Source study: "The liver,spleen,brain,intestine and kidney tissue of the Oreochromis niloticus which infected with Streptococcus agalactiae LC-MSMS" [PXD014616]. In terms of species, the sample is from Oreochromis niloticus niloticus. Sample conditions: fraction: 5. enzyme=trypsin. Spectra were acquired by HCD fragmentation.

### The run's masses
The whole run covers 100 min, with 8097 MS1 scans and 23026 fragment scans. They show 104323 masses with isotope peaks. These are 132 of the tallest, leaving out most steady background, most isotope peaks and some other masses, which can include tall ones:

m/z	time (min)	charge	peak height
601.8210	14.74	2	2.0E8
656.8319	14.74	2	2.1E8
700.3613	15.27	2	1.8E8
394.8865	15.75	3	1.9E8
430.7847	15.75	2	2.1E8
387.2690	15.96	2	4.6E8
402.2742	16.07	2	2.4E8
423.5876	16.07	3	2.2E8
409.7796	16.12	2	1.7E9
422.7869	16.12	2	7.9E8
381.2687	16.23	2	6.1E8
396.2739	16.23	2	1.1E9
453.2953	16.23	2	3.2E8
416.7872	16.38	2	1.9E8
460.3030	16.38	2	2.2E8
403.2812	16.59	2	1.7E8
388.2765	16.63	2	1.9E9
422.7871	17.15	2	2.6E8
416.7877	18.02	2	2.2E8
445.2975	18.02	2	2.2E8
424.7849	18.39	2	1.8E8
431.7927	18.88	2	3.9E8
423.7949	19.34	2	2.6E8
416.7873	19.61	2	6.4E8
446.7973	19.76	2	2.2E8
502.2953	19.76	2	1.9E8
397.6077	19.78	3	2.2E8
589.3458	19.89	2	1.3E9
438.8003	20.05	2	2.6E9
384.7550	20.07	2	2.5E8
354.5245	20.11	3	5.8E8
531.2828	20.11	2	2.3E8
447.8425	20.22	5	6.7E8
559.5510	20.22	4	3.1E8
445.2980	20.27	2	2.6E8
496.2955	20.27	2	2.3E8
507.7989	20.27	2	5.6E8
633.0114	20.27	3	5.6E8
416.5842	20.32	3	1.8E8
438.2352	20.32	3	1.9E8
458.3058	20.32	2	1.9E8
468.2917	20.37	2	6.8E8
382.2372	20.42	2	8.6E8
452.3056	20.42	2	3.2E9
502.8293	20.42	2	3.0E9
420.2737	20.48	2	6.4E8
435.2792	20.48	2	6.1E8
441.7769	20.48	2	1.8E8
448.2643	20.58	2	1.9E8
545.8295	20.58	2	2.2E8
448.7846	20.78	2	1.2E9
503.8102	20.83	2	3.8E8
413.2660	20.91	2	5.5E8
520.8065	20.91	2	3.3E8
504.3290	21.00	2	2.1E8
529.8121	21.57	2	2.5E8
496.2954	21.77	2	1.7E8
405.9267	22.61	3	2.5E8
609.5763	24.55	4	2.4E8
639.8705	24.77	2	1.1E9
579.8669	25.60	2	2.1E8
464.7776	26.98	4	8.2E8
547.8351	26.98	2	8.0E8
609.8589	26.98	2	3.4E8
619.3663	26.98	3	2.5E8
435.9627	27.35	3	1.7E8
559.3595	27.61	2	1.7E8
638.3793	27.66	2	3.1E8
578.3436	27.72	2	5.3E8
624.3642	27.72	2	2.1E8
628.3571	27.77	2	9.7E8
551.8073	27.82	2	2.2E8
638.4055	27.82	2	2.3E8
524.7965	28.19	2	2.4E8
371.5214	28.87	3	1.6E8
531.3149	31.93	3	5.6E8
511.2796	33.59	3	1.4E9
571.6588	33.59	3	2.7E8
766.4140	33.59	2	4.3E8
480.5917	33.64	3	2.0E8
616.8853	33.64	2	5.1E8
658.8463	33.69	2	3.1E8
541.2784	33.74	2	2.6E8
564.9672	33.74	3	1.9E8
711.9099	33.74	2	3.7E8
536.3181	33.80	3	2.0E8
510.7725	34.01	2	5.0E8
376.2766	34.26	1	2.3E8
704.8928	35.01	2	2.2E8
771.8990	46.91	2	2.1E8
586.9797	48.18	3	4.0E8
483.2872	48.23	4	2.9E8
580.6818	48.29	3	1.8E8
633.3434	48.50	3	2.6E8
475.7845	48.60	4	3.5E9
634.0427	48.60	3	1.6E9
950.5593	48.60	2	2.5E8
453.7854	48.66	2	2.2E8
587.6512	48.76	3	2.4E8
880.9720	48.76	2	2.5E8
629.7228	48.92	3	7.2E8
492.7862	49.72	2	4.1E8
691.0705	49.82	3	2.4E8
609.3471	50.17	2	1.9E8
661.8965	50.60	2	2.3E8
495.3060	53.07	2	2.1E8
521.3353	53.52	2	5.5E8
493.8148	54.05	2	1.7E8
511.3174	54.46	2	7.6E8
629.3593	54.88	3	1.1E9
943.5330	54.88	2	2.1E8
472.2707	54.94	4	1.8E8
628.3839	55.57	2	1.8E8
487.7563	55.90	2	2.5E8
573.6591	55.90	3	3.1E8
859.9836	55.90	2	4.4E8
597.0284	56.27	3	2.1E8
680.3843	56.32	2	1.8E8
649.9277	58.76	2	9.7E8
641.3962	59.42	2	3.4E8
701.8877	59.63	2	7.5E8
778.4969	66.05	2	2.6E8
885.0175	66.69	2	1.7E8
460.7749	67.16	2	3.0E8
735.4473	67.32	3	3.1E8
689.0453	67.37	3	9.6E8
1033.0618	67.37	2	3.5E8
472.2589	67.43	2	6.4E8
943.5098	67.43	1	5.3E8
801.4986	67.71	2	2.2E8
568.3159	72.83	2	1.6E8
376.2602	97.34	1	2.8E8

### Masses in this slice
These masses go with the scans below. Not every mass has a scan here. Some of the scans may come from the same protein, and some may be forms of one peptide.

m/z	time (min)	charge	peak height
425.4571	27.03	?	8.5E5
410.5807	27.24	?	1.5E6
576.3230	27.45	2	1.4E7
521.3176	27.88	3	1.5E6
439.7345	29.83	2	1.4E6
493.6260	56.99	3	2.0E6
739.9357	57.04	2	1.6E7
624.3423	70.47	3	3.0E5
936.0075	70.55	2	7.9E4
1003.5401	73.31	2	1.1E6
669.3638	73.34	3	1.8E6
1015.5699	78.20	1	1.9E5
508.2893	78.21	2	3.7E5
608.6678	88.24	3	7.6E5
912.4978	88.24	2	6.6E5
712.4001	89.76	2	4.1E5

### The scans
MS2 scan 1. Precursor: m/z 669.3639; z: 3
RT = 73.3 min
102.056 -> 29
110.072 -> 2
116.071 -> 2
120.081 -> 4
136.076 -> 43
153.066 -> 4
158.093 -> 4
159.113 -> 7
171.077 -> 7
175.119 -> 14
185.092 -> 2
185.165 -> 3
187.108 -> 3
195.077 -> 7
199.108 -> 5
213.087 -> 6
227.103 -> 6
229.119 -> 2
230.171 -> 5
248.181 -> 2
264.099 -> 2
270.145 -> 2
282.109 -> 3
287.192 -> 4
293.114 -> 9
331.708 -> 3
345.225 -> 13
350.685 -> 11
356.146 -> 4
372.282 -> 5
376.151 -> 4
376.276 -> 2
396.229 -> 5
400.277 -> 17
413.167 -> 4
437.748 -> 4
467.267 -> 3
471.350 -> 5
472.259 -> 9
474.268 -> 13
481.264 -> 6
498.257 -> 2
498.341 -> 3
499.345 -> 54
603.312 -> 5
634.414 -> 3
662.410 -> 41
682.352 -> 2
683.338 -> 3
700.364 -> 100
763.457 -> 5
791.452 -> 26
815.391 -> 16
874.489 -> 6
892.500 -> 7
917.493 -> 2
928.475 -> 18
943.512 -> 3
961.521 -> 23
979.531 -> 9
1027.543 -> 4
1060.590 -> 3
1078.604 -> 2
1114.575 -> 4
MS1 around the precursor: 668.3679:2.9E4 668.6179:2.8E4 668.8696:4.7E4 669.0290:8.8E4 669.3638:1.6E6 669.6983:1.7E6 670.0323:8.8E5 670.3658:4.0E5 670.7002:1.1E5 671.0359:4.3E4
Possible identities: {"[TMT6plex]-GLVYETSVLDPEEGIR": "high, 99%"}
Matched peaks:
imm(E) 102.056
imm(Y) 136.076
y1-NH3 158.093
SV-CO internal 159.113
y1 175.119
DP-CO internal 185.092
SV internal 187.108
PE-CO internal 199.108
DP internal 213.087
PE internal 227.103
LD internal 229.119
whole tag 230.171
b1 287.192
YE internal 293.114
y3 345.225
y6++ 350.685
PEE internal 356.146
a2 372.282
b2 400.277
PEEG internal 413.167
a3 471.350
y4 474.268
b3 499.345
y5 603.312
a4 634.414
b4 662.410
y6-H2O 682.352
y6-NH3 683.338
y6 700.364
a5 763.457
b5 791.452
y7 815.391
b6-H2O 874.489
b6 892.500
y8 928.475
b7-H2O 961.521
b7 979.531
y9 1027.543
b8-H2O 1060.590
b8 1078.604
y10 1114.575

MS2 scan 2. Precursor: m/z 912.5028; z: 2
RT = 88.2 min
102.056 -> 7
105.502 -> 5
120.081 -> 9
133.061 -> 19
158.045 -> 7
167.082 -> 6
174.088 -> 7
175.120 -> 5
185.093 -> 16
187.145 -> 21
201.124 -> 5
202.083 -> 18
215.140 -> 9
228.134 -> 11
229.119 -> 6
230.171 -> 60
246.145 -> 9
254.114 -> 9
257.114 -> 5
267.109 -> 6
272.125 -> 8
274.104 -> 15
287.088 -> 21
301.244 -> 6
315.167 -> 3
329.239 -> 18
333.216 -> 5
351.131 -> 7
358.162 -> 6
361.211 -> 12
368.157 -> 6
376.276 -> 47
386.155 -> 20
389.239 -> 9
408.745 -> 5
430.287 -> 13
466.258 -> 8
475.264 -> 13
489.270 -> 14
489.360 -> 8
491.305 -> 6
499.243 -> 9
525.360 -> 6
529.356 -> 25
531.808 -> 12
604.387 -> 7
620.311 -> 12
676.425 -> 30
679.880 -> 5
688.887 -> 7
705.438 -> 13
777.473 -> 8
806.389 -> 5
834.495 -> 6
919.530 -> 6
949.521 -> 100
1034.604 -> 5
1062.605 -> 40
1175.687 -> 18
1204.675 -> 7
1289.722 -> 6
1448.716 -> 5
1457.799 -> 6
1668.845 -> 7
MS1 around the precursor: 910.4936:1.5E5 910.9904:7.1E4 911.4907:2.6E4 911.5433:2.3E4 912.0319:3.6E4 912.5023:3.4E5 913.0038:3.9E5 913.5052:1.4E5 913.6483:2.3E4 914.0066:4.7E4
Possible identities: {"[TMT6plex]-MQMWVESVLDK[TMT6plex]": "fairly high, 90%"}
Matched peaks:
imm(E) 102.056
whole tag 230.171
a1 333.216
b1 361.211
y1 376.276
b2 489.270
y2 491.305
y3 604.387
b3 620.311
b4 806.389
y6 919.530
y8 1204.675
b10 1448.716

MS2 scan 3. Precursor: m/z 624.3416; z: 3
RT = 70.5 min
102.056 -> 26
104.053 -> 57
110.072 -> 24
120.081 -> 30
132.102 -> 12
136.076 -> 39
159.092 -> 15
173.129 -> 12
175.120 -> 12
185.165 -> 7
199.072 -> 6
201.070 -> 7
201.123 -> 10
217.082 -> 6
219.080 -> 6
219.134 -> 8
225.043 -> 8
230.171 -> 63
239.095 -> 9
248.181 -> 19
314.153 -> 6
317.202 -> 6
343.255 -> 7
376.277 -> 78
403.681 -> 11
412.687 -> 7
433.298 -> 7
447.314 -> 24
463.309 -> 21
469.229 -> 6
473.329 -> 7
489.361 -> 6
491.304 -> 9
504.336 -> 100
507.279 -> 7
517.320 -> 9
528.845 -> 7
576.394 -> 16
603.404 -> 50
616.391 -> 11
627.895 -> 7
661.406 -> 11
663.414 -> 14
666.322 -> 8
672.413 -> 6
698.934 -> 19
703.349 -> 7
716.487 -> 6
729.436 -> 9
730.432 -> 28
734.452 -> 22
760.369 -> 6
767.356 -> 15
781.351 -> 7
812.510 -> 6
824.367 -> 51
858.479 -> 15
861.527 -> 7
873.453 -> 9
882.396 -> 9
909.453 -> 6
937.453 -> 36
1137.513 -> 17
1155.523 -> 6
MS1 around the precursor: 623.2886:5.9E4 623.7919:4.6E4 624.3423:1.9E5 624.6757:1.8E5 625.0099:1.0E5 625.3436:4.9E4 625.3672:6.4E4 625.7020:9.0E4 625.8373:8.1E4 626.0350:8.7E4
Possible identities: {"[TMT6plex]-SM[Oxidation]STDGLMSLVGAK[TMT6plex]": "high, 99%"}
Matched peaks:
imm(M) 104.053
SL-CO internal 173.129
TD-H2O internal 199.072
MS-H2O internal 201.070
SL internal 201.123
TD internal 217.082
MS internal 219.080
whole tag 230.171
b1 317.202
y1 376.277
y2 447.314
y3 504.336
y4 603.404
b5-CH4SO 703.349
y5 716.487
b6-CH4SO 760.369
b6 824.367
b7-CH4SO 873.453
a7 909.453
b7 937.453
b9-H2O 1137.513
b9 1155.523

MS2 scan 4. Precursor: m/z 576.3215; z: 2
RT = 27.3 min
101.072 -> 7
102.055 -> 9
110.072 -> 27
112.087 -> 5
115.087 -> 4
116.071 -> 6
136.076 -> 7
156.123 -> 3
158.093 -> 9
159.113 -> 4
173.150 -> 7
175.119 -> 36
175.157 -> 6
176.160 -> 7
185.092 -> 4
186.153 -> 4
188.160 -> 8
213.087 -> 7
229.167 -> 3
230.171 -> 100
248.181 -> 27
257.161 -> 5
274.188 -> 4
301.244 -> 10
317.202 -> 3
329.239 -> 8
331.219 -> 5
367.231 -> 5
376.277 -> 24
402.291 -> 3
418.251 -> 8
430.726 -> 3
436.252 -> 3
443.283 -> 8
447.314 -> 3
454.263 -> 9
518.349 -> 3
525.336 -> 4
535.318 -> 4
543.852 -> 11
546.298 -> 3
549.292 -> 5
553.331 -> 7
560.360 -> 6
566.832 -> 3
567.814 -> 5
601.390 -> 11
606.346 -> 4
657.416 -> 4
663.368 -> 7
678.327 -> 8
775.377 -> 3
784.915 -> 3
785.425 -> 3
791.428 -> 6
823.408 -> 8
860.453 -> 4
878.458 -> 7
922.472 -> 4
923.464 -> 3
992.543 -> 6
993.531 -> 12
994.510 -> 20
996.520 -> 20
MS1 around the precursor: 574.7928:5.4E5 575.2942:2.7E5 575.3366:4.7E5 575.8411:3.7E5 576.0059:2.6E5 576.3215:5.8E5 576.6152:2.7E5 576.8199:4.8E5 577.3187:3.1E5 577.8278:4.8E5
Possible identities: {"[TMT6plex]-VNYGQSVR": "high, 99%"}
Matched peaks:
imm(Q) 101.072
imm(R-NH3) 112.087
imm(Y) 136.076
y1-NH3 158.093
y1 175.119
whole tag 230.171
y2-NH3 257.161
y2 274.188
a1 301.244
b1 329.239
b2 443.283
y5 546.298
precursor-NH3++ 567.814
b3 606.346
b4 663.368
b5 791.428
y7 823.408
b6-H2O 860.453
b6 878.458

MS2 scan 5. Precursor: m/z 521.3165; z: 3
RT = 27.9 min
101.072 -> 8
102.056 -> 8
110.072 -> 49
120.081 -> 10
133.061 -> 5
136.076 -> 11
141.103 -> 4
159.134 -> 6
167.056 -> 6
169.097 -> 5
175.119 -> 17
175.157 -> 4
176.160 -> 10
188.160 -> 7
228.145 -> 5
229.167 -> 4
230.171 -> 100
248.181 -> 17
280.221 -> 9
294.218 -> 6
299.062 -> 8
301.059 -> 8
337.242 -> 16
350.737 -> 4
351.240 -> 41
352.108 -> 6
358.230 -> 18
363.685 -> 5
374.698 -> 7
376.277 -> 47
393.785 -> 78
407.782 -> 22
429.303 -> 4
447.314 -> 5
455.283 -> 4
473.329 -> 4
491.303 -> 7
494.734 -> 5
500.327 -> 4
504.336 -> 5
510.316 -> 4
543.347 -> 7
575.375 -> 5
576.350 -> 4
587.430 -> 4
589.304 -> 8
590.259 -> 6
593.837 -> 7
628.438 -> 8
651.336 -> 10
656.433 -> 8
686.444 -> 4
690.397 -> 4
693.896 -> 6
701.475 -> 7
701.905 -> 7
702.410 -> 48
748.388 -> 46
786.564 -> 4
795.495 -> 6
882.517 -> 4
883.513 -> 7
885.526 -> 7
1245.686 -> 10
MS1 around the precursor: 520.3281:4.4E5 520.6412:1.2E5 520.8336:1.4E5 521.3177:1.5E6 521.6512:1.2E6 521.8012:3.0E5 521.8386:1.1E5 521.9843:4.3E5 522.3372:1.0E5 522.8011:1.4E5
Possible identities: {"[TMT6plex]-K[TMT6plex]NIPC[Carbamidomethyl]DK[TMT6plex]": "high, 99%"}
Matched peaks:
whole tag 230.171
b1++ 294.218
b2++ 351.240
y4++ 374.698
y1 376.277
b3++ 407.782
y2 491.303
b1 587.430
b6++ 593.837
y3 651.336
b2 701.475
y4 748.388
a3 786.564

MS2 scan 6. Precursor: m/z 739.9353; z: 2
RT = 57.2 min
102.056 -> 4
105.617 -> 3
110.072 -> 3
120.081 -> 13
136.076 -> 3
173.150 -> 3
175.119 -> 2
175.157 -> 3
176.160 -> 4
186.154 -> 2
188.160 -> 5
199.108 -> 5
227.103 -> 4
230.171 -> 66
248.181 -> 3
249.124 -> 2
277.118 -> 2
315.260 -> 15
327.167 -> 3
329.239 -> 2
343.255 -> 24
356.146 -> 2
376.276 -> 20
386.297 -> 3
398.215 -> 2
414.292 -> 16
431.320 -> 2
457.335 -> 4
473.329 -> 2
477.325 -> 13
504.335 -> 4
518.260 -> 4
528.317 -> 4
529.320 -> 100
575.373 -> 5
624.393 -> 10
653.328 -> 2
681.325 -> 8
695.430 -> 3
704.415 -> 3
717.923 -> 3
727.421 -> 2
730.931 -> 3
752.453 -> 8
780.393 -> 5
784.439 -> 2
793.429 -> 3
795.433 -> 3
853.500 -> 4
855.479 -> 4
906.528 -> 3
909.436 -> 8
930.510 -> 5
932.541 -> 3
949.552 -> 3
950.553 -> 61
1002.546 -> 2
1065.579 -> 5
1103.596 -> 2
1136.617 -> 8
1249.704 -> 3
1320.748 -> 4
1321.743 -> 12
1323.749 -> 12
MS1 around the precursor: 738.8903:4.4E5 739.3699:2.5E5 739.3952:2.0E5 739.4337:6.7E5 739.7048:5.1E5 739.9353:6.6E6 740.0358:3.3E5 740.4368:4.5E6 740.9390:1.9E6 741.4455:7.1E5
Possible identities: {"[TMT6plex]-LADPTGAFTK[TMT6plex]": "high, 99%"}
Matched peaks:
imm(F) 120.081
PT internal 199.108
whole tag 230.171
FT internal 249.124
a1 315.260
PTGA internal 327.167
b1 343.255
y1 376.276
a2 386.297
b2 414.292
y2 477.325
b3 529.320
y3 624.393
y4 695.430
b5 727.421
precursor-H2O++ 730.931
y5 752.453
b6 784.439
y6 853.500
b7 855.479
y7-H2O 932.541
y7 950.553
b8 1002.546
y8 1065.579
b9 1103.596
y9 1136.617

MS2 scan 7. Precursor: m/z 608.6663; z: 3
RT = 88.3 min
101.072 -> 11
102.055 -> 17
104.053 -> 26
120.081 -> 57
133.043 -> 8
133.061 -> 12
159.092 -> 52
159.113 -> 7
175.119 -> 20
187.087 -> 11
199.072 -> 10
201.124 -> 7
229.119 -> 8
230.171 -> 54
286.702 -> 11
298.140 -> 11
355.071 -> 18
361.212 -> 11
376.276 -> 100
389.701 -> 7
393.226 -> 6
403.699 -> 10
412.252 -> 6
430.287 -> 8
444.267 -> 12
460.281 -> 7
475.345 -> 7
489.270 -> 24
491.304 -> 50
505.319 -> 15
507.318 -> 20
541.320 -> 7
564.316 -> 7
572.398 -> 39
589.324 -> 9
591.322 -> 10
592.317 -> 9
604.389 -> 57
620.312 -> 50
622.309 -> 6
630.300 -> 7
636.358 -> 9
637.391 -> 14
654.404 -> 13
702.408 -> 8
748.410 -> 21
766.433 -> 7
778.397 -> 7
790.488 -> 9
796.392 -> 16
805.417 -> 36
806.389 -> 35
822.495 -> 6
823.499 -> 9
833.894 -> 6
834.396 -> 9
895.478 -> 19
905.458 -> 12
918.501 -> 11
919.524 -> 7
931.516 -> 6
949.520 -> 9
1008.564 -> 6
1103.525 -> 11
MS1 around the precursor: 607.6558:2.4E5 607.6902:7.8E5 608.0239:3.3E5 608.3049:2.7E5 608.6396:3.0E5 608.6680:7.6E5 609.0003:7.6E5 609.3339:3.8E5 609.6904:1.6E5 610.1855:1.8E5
Same neutral mass as scan 2, in a different charge state and at about the same time. The peaks in common include scan 2's b1, b2, b3, b4, y1, y2, y3 and y6.
Possible identities: {"[TMT6plex]-MQMWVESVLDK[TMT6plex]": "high, 99%"}
Matched peaks:
imm(Q) 101.072
imm(E) 102.055
imm(M) 104.053
imm(W) 159.092
VE-CO internal 201.124
VE internal 229.119
whole tag 230.171
b1 361.212
y1 376.276
b2 489.270
y2 491.304
a3 592.317
y3 604.389
b3 620.312
a4 778.397
y5 790.488
b4 806.389
b5 905.458
y6 919.524
b7-H2O 1103.525

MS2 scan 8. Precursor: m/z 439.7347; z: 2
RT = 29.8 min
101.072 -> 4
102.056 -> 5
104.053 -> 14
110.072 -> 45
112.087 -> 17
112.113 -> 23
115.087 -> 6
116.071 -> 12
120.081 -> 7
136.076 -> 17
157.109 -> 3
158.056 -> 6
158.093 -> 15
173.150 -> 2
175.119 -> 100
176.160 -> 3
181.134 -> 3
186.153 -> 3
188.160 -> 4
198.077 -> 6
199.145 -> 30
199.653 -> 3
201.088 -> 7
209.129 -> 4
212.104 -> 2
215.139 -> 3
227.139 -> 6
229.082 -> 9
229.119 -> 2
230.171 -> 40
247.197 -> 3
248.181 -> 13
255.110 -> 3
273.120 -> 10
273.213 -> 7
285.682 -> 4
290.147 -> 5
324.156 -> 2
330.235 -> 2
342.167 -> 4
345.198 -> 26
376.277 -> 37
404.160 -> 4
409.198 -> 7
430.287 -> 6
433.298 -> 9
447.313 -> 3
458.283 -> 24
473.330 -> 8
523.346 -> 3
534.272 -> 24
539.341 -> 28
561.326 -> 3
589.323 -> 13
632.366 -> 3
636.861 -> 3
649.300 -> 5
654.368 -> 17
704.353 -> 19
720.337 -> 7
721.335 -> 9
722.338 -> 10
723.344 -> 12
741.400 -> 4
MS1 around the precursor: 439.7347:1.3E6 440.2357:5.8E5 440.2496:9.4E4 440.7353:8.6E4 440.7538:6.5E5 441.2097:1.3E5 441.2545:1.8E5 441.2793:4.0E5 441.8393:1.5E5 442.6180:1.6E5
Possible identities: no reliable match

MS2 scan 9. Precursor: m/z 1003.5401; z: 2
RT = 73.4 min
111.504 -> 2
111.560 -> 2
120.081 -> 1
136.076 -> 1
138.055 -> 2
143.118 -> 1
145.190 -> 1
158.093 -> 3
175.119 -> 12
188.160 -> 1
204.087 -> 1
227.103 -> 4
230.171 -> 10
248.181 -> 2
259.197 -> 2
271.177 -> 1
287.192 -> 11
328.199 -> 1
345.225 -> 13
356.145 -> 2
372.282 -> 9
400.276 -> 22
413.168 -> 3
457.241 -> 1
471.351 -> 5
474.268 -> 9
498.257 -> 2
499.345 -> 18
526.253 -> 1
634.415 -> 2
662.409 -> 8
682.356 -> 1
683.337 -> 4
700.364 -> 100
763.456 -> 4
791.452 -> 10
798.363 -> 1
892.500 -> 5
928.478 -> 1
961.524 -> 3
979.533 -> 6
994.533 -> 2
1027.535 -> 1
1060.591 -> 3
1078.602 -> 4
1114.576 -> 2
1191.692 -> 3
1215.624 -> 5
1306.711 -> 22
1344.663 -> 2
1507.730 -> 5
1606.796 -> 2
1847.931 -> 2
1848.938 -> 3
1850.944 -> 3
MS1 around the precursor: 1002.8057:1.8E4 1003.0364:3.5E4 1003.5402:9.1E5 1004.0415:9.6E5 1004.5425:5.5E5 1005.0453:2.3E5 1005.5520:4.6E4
Same neutral mass as scan 1, at another charge and at about the same time. Shared peaks include scan 1's b8, y1, y3, y4, y6, y8, y9 and y10.
Possible identities: {"[TMT6plex]-GLVYETSVLDPEEGIR": "high, 99%"}
Matched peaks:
imm(Y) 136.076
y1-NH3 158.093
y1 175.119
PE internal 227.103
whole tag 230.171
a1 259.197
y2-NH3 271.177
b1 287.192
y3-NH3 328.199
y3 345.225
PEE internal 356.145
a2 372.282
b2 400.276
PEEG internal 413.168
y4-NH3 457.241
a3 471.351
y4 474.268
b3 499.345
PEEGI internal 526.253
a4 634.415
b4 662.409
y6-H2O 682.356
y6-NH3 683.337
y6 700.364
a5 763.456
b5 791.452
y7-NH3 798.363
b6 892.500
y8 928.478
b7-H2O 961.524
b7 979.533
precursor-H2O++ 994.533
y9 1027.535
b8-H2O 1060.591
b8 1078.602
y10 1114.576
b9 1191.692
y11 1215.624
b10 1306.711
y12 1344.663
y13 1507.730
y14 1606.796

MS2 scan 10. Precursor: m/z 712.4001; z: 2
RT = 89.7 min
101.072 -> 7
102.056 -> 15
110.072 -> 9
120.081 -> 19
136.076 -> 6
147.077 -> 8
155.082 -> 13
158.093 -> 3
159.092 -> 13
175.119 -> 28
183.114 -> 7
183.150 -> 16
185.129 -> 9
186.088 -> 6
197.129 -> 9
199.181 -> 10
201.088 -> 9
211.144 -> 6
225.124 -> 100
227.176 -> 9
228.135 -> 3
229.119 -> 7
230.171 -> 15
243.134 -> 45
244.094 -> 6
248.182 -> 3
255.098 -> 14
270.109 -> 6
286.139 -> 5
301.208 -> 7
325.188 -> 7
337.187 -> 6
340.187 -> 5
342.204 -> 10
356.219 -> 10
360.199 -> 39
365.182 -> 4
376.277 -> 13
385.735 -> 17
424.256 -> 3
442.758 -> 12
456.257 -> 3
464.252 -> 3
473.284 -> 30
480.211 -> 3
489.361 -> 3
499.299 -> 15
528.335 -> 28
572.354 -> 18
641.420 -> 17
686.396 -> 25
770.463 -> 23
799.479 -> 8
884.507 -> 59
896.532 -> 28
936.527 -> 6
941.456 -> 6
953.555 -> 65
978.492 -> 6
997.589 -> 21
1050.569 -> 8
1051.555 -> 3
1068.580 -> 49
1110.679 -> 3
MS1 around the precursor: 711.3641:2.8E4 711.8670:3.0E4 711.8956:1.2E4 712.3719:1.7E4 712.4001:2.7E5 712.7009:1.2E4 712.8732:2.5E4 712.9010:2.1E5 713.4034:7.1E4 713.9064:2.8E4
Possible identities: {"[Acetyl]-SLLDGPLNVLGQR": "high, 99%"}
Matched peaks:
imm(Q) 101.072
a1 102.056
GP internal 155.082
y1-NH3 158.093
y1 175.119
PL-CO internal 183.150
GQ internal 186.088
LL-CO internal 199.181
PL internal 211.144
b2-H2O 225.124
LL internal 227.176
LN internal 228.135
LD internal 229.119
b2 243.134
DGP internal 270.109
LDG internal 286.139
PLN internal 325.188
LLD internal 342.204
b3 356.219
y3 360.199
PLNV internal 424.256
y4-NH3 456.257
y4 473.284
y5 572.354
y6 686.396
y7 799.479
y8 896.532
y9-NH3 936.527
y9 953.555
y10-H2O 1050.569
y10-NH3 1051.555
y10 1068.580

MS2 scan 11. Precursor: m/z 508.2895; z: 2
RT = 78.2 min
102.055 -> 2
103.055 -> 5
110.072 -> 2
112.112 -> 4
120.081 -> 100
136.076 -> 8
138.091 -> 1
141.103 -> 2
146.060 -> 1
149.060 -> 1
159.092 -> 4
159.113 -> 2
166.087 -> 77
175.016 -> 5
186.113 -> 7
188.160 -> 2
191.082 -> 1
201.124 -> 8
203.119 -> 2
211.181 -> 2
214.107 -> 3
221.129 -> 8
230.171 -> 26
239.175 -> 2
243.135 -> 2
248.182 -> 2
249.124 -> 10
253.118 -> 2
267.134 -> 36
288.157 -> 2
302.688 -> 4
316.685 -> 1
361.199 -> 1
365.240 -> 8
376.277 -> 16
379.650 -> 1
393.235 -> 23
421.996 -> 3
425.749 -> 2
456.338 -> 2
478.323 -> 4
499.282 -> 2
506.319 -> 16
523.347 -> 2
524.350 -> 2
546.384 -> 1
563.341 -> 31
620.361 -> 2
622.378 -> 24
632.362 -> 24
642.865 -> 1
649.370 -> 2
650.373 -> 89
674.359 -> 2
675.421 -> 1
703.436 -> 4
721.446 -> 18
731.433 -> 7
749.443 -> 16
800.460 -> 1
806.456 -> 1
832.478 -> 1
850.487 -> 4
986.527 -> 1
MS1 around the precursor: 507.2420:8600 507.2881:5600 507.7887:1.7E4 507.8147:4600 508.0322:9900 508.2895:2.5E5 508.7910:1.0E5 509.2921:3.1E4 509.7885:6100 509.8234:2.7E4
Possible identities: {"[TMT6plex]-YLGSVTF": "high, 99%"}
Matched peaks:
imm(F) 120.081
imm(Y) 136.076
y1 166.087
VT internal 201.124
whole tag 230.171
y2-H2O 249.124
y2 267.134
SVT internal 288.157
a1 365.240
b1 393.235
a2 478.323
precursor-H2O++ 499.282
b2 506.319
b3 563.341
a4 622.378
b4-H2O 632.362
b4 650.373
a5 721.446
b5-H2O 731.433
b5 749.443
b6-H2O 832.478
b6 850.487

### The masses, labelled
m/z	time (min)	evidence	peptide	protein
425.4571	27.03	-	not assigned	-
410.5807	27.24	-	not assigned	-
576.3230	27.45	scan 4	[TMT6plex]-VNYGQSVR	PCYOX1
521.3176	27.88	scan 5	[TMT6plex]-K[TMT6plex]NIPC[Carbamidomethyl]DK[TMT6plex]	ATP1B4
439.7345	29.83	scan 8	not assigned	-
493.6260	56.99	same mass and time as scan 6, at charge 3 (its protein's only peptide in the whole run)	[TMT6plex]-LADPTGAFTK[TMT6plex]	PRDX5 (rests on one peptide)
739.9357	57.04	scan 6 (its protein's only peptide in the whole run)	[TMT6plex]-LADPTGAFTK[TMT6plex]	PRDX5 (rests on one peptide)
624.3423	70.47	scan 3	[TMT6plex]-SM[Oxidation]STDGLMSLVGAK[TMT6plex]	Citrate synthase (A0A669DQK3)
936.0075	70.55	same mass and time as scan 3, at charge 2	[TMT6plex]-SM[Oxidation]STDGLMSLVGAK[TMT6plex]	Citrate synthase (A0A669DQK3)
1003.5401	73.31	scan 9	[TMT6plex]-GLVYETSVLDPEEGIR	Citrate synthase (A0A669DQK3)
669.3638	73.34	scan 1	[TMT6plex]-GLVYETSVLDPEEGIR	Citrate synthase (A0A669DQK3)
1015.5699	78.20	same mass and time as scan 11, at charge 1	[TMT6plex]-YLGSVTF	ATP1B4
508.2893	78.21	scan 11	[TMT6plex]-YLGSVTF	ATP1B4
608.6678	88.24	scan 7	[TMT6plex]-MQMWVESVLDK[TMT6plex]	PCYOX1
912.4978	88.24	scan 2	[TMT6plex]-MQMWVESVLDK[TMT6plex]	PCYOX1
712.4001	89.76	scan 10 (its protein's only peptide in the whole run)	[Acetyl]-SLLDGPLNVLGQR	TCP1 (rests on one peptide)

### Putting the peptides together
- Scans 1, 3 and 9: 2 peptides of Citrate synthase (CS, A0A669DQK3). These scans cover residues 92-107 and 466-479 of its 481 residues.
- Scans 2, 4 and 7: 2 peptides of Prenylcysteine oxidase 1 (PCYOX1, I3J6N4). These scans cover residues 155-165 and 226-233 of its 512 residues.
- Scans 5 and 11: 2 peptides of Sodium/potassium-transporting ATPase subunit beta (ATP1B4, I3J2V5). These scans cover residues 183-189 and 331-337 of its 343 residues.